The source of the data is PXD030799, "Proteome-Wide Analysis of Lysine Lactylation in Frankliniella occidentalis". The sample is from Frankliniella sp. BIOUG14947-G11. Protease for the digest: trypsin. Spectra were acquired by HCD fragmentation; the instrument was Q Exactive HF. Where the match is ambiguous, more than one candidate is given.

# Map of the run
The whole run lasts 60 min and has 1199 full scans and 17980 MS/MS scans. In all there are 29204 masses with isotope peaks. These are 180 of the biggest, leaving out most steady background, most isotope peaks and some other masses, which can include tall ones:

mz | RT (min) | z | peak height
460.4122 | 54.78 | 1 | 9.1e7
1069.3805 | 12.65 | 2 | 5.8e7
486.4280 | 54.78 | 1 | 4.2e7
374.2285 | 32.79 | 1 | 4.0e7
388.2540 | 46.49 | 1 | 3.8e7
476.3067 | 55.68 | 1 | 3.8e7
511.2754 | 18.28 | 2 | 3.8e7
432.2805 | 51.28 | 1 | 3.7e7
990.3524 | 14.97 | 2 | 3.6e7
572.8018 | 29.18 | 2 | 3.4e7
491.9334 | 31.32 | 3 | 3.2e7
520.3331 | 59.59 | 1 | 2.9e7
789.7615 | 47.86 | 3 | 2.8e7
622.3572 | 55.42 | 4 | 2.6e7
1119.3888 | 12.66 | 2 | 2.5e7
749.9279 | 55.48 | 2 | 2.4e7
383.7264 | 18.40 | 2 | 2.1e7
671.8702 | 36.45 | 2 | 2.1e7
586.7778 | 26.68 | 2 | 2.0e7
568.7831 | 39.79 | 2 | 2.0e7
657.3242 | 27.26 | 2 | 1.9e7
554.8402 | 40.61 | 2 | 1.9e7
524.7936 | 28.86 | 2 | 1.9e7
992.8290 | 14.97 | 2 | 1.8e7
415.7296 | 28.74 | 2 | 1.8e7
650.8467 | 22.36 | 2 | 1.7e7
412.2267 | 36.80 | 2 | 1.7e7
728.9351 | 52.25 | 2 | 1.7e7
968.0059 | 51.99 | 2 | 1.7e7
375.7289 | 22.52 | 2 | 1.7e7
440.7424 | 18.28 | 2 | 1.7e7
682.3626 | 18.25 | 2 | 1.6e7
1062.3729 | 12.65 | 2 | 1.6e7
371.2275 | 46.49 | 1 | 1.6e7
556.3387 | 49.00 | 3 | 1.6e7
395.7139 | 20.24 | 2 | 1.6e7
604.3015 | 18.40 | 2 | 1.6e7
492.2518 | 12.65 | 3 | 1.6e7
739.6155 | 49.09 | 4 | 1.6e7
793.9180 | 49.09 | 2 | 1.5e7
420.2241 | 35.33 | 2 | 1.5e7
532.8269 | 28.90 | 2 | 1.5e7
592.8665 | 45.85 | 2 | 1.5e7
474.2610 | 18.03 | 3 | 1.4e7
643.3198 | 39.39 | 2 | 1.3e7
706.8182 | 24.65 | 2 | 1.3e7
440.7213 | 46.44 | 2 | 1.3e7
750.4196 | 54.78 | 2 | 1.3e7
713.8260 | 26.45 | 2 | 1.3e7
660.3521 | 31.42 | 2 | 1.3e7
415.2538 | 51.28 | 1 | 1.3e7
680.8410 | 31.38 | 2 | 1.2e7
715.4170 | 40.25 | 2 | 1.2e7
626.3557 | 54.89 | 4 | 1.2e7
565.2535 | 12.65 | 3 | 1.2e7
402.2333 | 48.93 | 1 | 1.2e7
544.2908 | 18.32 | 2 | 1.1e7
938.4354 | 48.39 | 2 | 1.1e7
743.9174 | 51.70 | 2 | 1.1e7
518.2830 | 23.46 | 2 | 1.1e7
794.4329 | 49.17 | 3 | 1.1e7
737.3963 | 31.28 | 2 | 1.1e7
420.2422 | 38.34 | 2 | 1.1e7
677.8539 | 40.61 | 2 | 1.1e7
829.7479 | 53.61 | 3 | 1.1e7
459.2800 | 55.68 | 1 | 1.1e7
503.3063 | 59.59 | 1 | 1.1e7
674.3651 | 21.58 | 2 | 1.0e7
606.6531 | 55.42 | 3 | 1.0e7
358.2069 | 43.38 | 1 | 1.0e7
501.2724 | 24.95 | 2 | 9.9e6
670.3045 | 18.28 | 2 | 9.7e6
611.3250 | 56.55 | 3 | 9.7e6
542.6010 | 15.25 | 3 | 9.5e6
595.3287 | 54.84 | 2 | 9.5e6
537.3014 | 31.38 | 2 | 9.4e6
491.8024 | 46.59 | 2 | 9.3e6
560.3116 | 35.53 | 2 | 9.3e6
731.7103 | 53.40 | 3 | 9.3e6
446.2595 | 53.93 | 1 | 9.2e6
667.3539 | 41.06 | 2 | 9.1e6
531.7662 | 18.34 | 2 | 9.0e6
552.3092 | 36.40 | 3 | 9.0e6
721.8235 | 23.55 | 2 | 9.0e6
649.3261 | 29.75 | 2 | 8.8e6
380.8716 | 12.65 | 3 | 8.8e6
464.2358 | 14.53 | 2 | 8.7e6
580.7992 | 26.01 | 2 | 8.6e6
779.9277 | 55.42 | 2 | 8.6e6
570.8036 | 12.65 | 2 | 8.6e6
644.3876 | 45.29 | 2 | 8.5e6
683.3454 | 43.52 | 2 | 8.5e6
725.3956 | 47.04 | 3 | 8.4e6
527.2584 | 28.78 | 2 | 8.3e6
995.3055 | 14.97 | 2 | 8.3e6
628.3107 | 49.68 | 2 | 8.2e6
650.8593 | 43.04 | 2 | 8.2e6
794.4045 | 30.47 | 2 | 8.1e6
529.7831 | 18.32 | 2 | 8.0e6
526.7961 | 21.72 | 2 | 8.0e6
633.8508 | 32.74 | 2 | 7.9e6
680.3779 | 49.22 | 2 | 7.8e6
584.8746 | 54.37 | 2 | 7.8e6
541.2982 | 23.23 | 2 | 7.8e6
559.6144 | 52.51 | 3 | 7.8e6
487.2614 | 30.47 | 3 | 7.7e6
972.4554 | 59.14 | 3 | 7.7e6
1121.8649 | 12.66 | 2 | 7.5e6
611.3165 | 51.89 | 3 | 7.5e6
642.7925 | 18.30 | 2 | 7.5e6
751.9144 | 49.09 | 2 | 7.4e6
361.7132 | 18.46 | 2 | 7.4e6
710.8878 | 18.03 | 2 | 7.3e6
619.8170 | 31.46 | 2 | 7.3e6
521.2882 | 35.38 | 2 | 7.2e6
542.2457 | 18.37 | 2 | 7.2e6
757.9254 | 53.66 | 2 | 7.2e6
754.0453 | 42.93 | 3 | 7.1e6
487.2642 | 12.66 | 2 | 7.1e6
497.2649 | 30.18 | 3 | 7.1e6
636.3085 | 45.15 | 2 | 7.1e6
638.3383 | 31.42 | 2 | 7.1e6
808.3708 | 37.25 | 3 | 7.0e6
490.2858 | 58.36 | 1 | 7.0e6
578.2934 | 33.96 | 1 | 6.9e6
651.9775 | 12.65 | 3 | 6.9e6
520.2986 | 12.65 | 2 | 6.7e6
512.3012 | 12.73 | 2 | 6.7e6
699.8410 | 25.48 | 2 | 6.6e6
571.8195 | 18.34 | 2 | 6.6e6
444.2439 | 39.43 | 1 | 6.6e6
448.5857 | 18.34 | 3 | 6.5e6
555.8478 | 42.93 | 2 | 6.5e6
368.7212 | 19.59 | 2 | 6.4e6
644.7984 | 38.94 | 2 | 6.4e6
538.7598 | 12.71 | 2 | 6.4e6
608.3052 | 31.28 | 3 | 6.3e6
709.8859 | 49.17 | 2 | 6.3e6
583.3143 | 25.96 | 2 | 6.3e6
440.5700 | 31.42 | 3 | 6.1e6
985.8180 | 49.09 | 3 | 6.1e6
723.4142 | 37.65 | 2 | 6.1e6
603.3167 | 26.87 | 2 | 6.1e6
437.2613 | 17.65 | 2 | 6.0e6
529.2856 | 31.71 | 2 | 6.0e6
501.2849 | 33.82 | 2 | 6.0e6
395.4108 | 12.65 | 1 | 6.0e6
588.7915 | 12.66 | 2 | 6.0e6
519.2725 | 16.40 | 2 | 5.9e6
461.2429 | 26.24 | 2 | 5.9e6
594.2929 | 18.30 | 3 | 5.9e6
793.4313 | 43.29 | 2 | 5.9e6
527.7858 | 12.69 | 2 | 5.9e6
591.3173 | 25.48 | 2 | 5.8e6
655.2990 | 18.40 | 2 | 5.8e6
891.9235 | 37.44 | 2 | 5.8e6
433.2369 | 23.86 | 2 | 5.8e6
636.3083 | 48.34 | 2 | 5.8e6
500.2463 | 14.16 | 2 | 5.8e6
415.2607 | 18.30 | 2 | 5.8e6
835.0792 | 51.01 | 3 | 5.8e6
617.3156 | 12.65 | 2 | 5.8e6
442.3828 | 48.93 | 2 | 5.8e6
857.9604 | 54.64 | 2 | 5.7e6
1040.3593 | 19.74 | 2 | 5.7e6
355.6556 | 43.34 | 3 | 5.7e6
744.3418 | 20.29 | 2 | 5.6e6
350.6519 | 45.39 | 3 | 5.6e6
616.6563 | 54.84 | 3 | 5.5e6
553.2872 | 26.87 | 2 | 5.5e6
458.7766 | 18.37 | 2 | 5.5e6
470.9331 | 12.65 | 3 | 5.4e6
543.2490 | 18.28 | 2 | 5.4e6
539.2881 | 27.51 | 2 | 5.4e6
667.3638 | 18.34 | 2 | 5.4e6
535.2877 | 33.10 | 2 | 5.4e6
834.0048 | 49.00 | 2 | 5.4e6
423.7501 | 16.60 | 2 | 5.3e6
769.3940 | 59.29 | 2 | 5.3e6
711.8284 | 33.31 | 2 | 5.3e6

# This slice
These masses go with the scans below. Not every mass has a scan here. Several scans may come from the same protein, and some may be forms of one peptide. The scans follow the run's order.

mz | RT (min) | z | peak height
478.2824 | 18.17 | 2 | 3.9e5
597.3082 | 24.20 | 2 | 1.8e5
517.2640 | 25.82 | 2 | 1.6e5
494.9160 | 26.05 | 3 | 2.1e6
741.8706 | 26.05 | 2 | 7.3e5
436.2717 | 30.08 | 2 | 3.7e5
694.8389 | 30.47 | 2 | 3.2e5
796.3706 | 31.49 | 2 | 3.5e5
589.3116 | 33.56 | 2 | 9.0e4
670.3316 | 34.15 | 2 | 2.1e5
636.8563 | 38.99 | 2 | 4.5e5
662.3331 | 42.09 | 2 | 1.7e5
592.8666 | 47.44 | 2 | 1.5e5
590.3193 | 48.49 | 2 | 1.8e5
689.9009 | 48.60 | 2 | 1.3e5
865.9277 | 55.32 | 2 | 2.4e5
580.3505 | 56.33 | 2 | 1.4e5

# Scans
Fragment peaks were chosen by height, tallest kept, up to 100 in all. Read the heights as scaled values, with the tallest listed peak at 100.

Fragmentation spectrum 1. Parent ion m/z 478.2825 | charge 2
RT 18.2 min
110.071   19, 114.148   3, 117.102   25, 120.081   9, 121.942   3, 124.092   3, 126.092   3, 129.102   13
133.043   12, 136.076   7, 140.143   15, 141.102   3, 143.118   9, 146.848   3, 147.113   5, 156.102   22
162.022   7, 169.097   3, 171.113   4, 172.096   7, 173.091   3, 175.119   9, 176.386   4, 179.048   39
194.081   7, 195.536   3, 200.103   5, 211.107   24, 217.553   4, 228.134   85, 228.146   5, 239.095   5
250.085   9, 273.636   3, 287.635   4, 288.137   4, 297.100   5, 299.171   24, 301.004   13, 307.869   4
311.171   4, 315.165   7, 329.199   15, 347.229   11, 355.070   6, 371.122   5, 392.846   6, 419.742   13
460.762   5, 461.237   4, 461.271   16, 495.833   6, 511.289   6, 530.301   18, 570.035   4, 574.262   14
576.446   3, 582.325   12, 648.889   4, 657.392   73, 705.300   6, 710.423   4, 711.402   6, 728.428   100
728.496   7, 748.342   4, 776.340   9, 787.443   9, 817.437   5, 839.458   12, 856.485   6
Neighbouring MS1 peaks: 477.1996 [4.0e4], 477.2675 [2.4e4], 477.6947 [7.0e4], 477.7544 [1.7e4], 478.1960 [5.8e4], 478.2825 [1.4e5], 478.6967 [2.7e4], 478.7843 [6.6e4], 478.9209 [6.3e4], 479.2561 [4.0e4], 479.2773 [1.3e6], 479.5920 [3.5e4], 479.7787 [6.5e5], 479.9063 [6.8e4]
Assignment: VQAPVNK[Lactyl]K (prob. 90%)
Ion assignments:
129.102: y1-H2O
141.102: AP-CO internal
147.113: y1
169.097: AP internal
200.103: QA internal
211.107: b2-NH3
228.134: b2
299.171: b3
311.171: PVN internal
315.165: NK[Lactyl] internal
329.199: y5^2
347.229: y2
461.271: y3
511.289: PVNK[Lactyl] internal
657.392: y5
711.402: y6-NH3
728.428: y6
839.458: y7-NH3
856.485: y7

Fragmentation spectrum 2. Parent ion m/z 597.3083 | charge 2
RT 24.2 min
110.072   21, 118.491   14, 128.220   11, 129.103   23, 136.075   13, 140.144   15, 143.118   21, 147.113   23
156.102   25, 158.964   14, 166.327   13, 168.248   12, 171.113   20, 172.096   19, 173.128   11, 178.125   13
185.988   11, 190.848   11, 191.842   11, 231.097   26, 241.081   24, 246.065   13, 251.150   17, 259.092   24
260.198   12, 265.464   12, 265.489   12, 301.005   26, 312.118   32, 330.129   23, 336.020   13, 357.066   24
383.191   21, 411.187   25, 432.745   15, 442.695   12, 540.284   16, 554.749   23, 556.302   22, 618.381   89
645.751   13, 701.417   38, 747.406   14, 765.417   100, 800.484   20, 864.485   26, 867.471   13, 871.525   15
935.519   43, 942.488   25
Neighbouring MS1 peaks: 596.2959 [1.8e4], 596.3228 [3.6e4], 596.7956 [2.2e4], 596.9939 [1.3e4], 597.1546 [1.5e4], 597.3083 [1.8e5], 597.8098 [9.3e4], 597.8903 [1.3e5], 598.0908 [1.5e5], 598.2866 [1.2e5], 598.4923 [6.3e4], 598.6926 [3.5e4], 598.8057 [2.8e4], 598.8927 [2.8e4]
Assignment: EEAVM[Oxidation]GTK[Lactyl]LK (prob. 90%)
Ion assignments:
129.103: y1-H2O
143.118: AV-CO internal
147.113: y1
171.113: AV internal
231.097: a2
241.081: b2-H2O
259.092: b2
260.198: y2
312.118: b3-H2O
330.129: b3
411.187: b4-H2O
432.745: y7^2
618.381: y5
701.417: y6-CH4SO
747.406: y6-H2O
765.417: y6
800.484: y7-CH4SO
864.485: y7
871.525: y8-CH4SO
935.519: y8

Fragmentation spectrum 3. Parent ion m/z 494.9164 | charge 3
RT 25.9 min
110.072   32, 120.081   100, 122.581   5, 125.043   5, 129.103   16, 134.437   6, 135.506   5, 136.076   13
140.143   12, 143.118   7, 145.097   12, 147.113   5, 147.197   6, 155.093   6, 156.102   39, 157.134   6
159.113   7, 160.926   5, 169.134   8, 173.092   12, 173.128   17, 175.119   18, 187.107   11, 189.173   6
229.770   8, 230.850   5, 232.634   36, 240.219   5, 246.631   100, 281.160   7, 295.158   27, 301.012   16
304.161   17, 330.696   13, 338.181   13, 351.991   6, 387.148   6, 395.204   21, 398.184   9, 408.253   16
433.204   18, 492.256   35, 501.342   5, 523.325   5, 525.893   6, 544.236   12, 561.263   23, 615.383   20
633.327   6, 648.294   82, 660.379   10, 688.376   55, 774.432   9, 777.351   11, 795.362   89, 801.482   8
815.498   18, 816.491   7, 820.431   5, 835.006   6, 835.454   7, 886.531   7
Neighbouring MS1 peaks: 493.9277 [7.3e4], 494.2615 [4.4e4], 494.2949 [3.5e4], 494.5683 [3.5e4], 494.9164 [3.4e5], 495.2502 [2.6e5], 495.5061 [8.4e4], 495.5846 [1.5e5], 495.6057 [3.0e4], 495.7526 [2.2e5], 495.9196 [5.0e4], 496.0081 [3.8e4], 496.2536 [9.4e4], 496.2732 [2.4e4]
Assignment: HK[Lactyl]GPPVFSQEER (prob. 90%)
Ion assignments:
110.072: immonium H
120.081: immonium F
175.119: y1
246.631: b4^2
295.158: b5^2
304.161: y2
338.181: b2
387.148: QEE internal
395.204: b3
398.184: y6^2
433.204: y3
492.256: b4
544.236: y4-NH3
561.263: y4
648.294: y5
660.379: a6
688.376: b6
777.351: y6-H2O
795.362: y6

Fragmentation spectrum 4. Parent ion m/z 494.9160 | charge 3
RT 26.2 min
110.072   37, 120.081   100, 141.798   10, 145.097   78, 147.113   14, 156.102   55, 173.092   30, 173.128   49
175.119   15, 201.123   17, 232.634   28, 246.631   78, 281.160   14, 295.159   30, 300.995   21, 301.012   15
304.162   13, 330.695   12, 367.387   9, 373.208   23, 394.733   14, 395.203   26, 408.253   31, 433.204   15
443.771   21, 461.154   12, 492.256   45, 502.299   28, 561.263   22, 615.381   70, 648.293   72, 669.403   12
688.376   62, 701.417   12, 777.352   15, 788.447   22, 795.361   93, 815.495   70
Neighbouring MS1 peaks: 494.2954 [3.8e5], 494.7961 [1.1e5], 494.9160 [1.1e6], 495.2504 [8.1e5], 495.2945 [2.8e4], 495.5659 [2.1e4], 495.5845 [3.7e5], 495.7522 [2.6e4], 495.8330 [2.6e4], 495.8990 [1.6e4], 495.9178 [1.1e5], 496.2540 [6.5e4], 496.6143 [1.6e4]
The same precursor as scan 3 and at about the same time. The peaks in common include that scan's b5^2, b6, y1, y2, y3, y4, y5 and y6.
Assignment: HK[Lactyl]GPPVFSQEER (prob. 90%)
Ion assignments:
110.072: immonium H
120.081: immonium F
175.119: y1
246.631: b4^2
295.159: b5^2
304.162: y2
395.203: b3
433.204: y3
492.256: b4
561.263: y4
648.293: y5
688.376: b6
777.352: y6-H2O
795.361: y6

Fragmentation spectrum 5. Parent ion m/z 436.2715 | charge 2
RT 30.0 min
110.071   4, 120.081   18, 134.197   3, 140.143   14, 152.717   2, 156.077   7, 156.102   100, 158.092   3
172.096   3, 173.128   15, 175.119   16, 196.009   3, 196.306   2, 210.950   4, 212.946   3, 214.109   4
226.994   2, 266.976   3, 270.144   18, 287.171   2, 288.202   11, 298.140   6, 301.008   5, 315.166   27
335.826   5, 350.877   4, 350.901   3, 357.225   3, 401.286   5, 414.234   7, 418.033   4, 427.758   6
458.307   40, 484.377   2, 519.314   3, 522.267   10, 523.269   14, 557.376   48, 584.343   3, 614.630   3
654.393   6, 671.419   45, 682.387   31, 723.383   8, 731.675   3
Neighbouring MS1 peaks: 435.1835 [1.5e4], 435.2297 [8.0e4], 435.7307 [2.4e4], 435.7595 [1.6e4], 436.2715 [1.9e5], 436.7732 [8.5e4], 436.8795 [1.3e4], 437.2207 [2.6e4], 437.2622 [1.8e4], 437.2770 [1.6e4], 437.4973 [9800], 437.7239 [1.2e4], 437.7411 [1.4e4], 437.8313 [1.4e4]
Assignment: K[Lactyl]NVGLIR (prob. 90%)
Ion assignments:
158.092: y1-NH3
173.128: a1
175.119: y1
287.171: a2
288.202: y2
298.140: b2-NH3
315.166: b2
401.286: y3
414.234: b3
427.758: p-NH3^2
458.307: y4
557.376: y5
584.343: b5
654.393: y6-NH3
671.419: y6

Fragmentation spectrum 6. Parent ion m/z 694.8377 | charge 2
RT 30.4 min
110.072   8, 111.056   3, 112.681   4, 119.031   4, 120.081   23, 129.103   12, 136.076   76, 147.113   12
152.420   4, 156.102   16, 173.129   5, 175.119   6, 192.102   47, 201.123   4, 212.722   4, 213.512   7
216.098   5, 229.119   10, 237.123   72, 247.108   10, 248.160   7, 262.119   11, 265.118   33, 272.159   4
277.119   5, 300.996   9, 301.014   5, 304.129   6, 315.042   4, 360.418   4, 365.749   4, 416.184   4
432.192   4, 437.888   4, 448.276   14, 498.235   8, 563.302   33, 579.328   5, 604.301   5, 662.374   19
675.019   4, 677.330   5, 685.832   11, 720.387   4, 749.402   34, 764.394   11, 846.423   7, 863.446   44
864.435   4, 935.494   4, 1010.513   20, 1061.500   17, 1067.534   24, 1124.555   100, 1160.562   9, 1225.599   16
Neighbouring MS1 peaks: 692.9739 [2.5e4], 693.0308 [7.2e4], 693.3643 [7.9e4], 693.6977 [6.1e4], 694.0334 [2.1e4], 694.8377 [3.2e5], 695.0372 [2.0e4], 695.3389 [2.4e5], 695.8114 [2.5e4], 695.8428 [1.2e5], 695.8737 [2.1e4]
Assignment: YTGGFNSVDK[Lactyl]TK (prob. 90%)
Ion assignments:
120.081: immonium F
129.103: y1-H2O
136.076: immonium Y
147.113: y1
216.098: TGG internal
237.123: a2
247.108: b2-H2O
248.160: y2
262.119: FN internal
265.118: b2
304.129: b3-H2O
448.276: y3
563.302: y4
604.301: y11-H2O^2
662.374: y5
685.832: p-H2O^2
749.402: y6
846.423: y7-NH3
863.446: y7
1010.513: y8
1067.534: y9
1124.555: y10
1225.599: y11

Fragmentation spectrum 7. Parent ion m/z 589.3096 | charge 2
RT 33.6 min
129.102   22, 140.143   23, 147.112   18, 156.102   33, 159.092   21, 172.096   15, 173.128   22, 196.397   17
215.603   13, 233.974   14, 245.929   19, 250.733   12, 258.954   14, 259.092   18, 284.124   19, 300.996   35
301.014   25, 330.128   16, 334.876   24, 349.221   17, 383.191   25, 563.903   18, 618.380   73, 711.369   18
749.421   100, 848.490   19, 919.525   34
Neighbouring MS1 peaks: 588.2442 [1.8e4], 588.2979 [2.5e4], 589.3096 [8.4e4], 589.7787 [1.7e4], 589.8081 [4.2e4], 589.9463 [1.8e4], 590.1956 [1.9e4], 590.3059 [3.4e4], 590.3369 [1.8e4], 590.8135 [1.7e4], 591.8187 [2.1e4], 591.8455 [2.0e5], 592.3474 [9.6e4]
Compared with scan 2, this peptide measures about 16.00 Da lighter. The peaks in common include scan 2's b2, b3, y1 and y5. Moved by the same mass: scan 2's y6 to 749.421, y7 to 848.490, y8 to 919.525.
Assignment: EEAVMGTK[Lactyl]LK (prob. 85%); alternatively another sequence or form (prob. 15%)
Ion assignments:
129.102: y1-H2O
147.112: y1
259.092: b2
330.128: b3
618.380: y5
749.421: y6
848.490: y7
919.525: y8

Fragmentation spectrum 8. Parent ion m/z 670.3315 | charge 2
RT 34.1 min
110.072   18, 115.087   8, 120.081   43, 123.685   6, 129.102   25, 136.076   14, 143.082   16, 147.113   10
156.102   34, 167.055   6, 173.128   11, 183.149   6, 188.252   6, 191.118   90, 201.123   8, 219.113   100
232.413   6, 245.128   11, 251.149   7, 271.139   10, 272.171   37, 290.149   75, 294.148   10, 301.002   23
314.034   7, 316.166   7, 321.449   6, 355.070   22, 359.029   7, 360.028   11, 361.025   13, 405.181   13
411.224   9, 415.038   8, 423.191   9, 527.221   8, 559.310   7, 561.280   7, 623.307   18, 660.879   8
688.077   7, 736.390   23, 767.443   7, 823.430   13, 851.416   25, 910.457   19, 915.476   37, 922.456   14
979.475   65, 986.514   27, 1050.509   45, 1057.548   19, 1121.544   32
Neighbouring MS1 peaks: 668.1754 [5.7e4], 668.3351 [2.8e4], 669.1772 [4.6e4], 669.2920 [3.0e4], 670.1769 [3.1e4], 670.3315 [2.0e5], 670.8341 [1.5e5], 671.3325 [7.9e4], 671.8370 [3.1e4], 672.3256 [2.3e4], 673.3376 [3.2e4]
Assignment: AFAAGADIK[Lactyl]EM[Oxidation]K (prob. 90%)
Ion assignments:
115.087: AA-CO internal
120.081: immonium F
129.102: y1-H2O
143.082: AA internal
147.113: y1
191.118: a2
219.113: b2
271.139: AAGA internal
290.149: b3
294.148: y2
405.181: y3-H2O
423.191: y3
559.310: y4-CH4SO
561.280: y10^2
623.307: y4
736.390: y5
851.416: y6
915.476: y8-CH4SO
922.456: y7
979.475: y8
986.514: y9-CH4SO
1050.509: y9
1057.548: y10-CH4SO
1121.544: y10

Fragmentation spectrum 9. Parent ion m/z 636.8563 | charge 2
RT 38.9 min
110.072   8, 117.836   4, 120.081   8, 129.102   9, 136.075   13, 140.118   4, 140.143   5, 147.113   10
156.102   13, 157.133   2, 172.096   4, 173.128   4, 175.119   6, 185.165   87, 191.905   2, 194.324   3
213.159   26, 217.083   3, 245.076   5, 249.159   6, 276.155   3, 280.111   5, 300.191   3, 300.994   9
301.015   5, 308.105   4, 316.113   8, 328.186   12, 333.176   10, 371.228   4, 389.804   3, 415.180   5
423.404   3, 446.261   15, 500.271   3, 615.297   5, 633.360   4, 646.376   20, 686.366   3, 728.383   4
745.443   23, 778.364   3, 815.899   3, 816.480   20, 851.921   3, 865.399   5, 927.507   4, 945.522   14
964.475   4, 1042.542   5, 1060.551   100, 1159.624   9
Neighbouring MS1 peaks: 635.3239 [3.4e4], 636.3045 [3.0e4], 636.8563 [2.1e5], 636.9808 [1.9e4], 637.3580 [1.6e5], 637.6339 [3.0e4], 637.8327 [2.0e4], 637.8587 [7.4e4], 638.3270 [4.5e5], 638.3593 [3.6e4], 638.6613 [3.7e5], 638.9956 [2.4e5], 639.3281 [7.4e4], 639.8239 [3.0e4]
Assignment: LVDEAVK[Lactyl]LGEK (prob. 90%)
Ion assignments:
129.102: y1-H2O
147.113: y1
185.165: a2
213.159: b2
217.083: DE-CO internal
245.076: DE internal
276.155: y2
300.191: a3
316.113: DEA internal
328.186: b3
333.176: y3
371.228: AVK[Lactyl] internal
415.180: VDEA internal
446.261: y4
500.271: EAVK[Lactyl] internal
646.376: y5
745.443: y6
816.480: y7
927.507: y8-H2O
945.522: y8
1042.542: y9-H2O
1060.551: y9
1159.624: y10

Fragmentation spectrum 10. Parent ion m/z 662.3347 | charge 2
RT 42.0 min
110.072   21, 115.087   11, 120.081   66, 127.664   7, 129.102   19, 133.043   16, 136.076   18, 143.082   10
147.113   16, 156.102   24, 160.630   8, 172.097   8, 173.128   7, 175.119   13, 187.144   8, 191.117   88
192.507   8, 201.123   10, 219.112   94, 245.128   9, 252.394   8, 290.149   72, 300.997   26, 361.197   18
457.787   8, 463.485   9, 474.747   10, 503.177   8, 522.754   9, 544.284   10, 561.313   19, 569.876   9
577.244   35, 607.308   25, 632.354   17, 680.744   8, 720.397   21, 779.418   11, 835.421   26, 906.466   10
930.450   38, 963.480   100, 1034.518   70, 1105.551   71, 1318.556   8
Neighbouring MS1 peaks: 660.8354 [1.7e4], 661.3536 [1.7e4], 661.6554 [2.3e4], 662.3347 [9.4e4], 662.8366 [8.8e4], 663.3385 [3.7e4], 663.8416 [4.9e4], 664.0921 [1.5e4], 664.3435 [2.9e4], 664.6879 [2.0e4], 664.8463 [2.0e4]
Relative to scan 8, the neutral mass is about 15.99 Da lighter. Recurring here: that scan's b2, b3 and y1. Shifted by that mass: that scan's y4 to 607.308, y5 to 720.397, y6 to 835.421, y7 to 906.466, y8 to 963.480.
Assignment: AFAAGADIK[Lactyl]EMK (prob. 90%)
Ion assignments:
115.087: AA-CO internal
120.081: immonium F
129.102: y1-H2O
143.082: AA internal
147.113: y1
191.117: a2
219.112: b2
290.149: b3
607.308: y4
720.397: y5
835.421: y6
906.466: y7
963.480: y8
1034.518: y9
1105.551: y10

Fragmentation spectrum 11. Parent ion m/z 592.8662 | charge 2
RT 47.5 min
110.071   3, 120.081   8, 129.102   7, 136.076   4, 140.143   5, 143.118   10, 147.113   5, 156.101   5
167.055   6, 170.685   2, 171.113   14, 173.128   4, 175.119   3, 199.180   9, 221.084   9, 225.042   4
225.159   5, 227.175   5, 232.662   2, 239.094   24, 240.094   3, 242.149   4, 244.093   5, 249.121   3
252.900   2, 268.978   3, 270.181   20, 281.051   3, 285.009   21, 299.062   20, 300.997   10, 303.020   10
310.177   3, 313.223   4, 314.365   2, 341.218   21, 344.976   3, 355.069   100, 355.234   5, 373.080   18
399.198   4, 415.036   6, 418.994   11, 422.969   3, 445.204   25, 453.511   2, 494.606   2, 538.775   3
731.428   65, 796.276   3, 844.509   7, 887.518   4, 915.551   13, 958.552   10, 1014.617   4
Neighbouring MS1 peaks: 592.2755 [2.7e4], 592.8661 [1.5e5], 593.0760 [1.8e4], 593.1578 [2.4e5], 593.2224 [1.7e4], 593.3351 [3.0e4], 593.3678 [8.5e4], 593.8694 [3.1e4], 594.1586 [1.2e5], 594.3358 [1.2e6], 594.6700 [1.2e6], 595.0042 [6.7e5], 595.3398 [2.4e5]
Assignment: GIVAIPK[Lactyl]SLSK (prob. 90%)
Ion assignments:
129.102: y1-H2O
143.118: a2
147.113: y1
171.113: b2
270.181: b3
313.223: a4
341.218: b4
731.428: y6
844.509: y7
915.551: y8
1014.617: y9

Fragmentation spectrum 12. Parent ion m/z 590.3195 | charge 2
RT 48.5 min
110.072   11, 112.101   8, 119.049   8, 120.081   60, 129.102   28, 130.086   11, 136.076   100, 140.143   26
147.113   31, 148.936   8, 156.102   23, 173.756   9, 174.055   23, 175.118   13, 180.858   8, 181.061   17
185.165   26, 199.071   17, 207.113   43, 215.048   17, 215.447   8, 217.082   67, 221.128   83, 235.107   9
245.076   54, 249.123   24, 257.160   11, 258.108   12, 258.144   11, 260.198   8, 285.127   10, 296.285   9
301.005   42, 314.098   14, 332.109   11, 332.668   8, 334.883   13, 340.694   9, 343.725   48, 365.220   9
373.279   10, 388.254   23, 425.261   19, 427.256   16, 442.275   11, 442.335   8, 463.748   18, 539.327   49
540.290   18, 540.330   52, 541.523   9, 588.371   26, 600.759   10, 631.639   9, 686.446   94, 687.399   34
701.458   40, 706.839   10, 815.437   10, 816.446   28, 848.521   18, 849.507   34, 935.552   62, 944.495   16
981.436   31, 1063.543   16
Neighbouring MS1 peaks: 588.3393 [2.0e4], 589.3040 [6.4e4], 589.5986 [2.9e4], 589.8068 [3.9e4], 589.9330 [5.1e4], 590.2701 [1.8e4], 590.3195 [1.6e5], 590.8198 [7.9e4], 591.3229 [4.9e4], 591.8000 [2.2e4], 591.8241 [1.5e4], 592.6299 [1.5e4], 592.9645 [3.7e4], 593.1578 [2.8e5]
Assignment: DESFLK[Lactyl]LQK (prob. 90%)
Ion assignments:
120.081: immonium F
129.102: y1-H2O
130.086: y1-NH3
147.113: y1
217.082: a2
245.076: b2
257.160: y2-H2O
258.144: y2-NH3
314.098: b3-H2O
332.109: b3
388.254: y3
588.371: y4
701.458: y5
848.521: y6
935.552: y7

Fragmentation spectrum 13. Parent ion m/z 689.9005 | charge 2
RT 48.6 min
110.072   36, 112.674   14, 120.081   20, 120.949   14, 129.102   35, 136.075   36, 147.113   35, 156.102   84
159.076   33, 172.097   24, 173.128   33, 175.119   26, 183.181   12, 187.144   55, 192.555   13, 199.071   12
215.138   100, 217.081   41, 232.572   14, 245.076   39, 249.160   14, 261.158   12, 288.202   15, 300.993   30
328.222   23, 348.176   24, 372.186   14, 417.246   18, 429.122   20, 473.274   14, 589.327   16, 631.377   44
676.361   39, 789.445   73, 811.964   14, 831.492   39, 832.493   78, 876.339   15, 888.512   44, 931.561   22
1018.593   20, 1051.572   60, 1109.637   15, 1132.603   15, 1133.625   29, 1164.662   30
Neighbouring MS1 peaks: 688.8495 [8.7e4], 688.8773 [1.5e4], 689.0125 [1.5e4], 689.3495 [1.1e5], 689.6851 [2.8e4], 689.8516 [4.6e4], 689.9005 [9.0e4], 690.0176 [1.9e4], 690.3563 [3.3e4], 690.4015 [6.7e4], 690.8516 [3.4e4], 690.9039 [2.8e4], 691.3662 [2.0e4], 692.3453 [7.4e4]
Assignment: TLIYVLSK[Lactyl]NQK (prob. 90%)
Ion assignments:
129.102: y1-H2O
136.075: immonium Y
147.113: y1
187.144: a2
215.138: b2
328.222: b3
372.186: y3-NH3
473.274: b4-H2O
589.327: y4
676.361: y5
789.445: y6
888.512: y7
1051.572: y8
1164.662: y9

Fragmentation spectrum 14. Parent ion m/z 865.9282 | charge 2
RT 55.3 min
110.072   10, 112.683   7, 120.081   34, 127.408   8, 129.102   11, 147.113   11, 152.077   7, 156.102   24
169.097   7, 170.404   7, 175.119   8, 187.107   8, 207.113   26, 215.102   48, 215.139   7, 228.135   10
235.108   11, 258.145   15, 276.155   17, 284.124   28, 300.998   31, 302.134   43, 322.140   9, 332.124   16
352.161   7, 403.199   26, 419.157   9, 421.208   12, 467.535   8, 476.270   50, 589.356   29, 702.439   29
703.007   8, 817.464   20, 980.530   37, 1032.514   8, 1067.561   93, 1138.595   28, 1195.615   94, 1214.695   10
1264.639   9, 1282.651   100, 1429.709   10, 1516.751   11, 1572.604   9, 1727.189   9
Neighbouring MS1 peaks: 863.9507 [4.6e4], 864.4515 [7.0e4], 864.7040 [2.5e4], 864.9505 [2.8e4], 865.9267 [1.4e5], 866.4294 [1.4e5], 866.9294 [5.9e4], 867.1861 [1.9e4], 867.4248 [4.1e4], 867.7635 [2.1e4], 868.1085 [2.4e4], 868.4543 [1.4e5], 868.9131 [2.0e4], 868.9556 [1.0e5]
Assignment: VDSFSGASYDLLK[Lactyl]EK (prob. 90%)
Ion assignments:
120.081: immonium F
129.102: y1-H2O
147.113: y1
187.107: a2
207.113: SF-CO internal
215.102: b2
235.108: SF internal
258.145: y2-H2O
276.155: y2
284.124: b3-H2O
302.134: b3
322.140: SFS internal
476.270: y3
589.356: y4
702.439: y5
817.464: y6
980.530: y7
1067.561: y8
1138.595: y9
1195.615: y10
1264.639: y11-H2O
1282.651: y11
1429.709: y12
1516.751: y13

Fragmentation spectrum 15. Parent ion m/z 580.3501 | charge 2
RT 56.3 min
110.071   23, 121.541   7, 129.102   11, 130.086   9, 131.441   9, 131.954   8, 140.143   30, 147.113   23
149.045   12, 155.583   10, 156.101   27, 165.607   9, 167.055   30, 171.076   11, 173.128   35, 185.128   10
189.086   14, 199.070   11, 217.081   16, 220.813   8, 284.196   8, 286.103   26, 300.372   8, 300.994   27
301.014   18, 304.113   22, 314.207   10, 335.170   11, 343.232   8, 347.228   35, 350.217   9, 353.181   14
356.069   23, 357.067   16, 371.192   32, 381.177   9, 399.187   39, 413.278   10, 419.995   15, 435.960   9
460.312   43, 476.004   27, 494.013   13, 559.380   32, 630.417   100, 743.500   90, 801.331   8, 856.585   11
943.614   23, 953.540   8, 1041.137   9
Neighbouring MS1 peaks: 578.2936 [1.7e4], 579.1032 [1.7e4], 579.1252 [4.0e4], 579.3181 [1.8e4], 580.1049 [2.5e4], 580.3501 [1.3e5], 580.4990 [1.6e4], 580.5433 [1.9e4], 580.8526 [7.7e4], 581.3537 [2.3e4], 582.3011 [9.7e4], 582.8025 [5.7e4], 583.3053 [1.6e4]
Assignment: ESSILAVLK[Lactyl]K (prob. 90%)
Ion assignments:
129.102: y1-H2O
130.086: y1-NH3
147.113: y1
185.128: LA internal
189.086: a2
199.070: b2-H2O
217.081: b2
284.196: LAV internal
286.103: b3-H2O
304.113: b3
314.207: LK[Lactyl] internal
347.228: y2
399.187: b4-H2O
460.312: y3
559.380: y4
630.417: y5
743.500: y6
856.585: y7
943.614: y8

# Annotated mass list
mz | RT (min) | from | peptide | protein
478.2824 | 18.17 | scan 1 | VQAPVNK[Lactyl]K | Zinc finger RNA-binding protein-like (A0A6J1SHI4)
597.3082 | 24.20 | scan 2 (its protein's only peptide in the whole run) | EEAVM[Oxidation]GTK[Lactyl]LK | Vesicle-associated membrane protein-associated protein B/C (A0A6J1SS93) (rests on one peptide)
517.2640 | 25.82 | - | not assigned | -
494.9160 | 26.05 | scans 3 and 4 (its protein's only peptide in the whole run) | HK[Lactyl]GPPVFSQEER | ethanolamine-phosphate cytidylyltransferase (A0A6J1SGA9) (rests on one peptide)
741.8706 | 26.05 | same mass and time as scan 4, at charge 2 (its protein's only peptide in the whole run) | HK[Lactyl]GPPVFSQEER | ethanolamine-phosphate cytidylyltransferase (A0A6J1SGA9) (rests on one peptide)
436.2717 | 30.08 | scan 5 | K[Lactyl]NVGLIR | Probable enoyl-CoA hydratase, mitochondrial (A0A6J1S713)
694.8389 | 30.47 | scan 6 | YTGGFNSVDK[Lactyl]TK | Protein NipSnap (A0A6J1S7V7)
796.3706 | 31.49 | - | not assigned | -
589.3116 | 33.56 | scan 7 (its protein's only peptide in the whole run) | EEAVMGTK[Lactyl]LK | Vesicle-associated membrane protein-associated protein B/C (A0A6J1SS93) (rests on one peptide)
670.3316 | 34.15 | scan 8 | AFAAGADIK[Lactyl]EM[Oxidation]K | Probable enoyl-CoA hydratase, mitochondrial (A0A6J1S713)
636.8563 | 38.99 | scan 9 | LVDEAVK[Lactyl]LGEK | Probable enoyl-CoA hydratase, mitochondrial (A0A6J1S713)
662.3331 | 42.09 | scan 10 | AFAAGADIK[Lactyl]EMK | Probable enoyl-CoA hydratase, mitochondrial (A0A6J1S713)
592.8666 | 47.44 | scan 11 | GIVAIPK[Lactyl]SLSK | Aldo-keto reductase family 1 member A1 isoform X1 (A0A6J1SFB0)
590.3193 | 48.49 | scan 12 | DESFLK[Lactyl]LQK | Protein NipSnap (A0A6J1S7V7)
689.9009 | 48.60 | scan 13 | TLIYVLSK[Lactyl]NQK | Zinc finger RNA-binding protein-like (A0A6J1SHI4)
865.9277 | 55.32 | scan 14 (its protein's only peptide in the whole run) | VDSFSGASYDLLK[Lactyl]EK | Thioredoxin (A0A6J1S3Y5) (rests on one peptide)
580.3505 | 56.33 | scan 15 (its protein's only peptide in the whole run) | ESSILAVLK[Lactyl]K | AP-2 complex subunit alpha (A0A6J1ST59) (rests on one peptide)

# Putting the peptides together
- Scans 1 and 13: 2 peptides of Zinc finger RNA-binding protein-like (LOC113207904, A0A6J1SHI4, Frankliniella occidentalis). These scans cover residues 271-278 and 309-319 of its 507 residues.
- Scans 5, 8, 9 and 10: 3 peptides of Probable enoyl-CoA hydratase, mitochondrial (LOC113205409, A0A6J1S713, Frankliniella occidentalis). These scans cover residues 47-53, 95-106 and 220-230 of its 292 residues.
- Scans 6 and 12: 2 peptides of Protein NipSnap (LOC113205748, A0A6J1S7V7, Frankliniella occidentalis). These scans cover residues 124-135 and 141-149 of its 280 residues.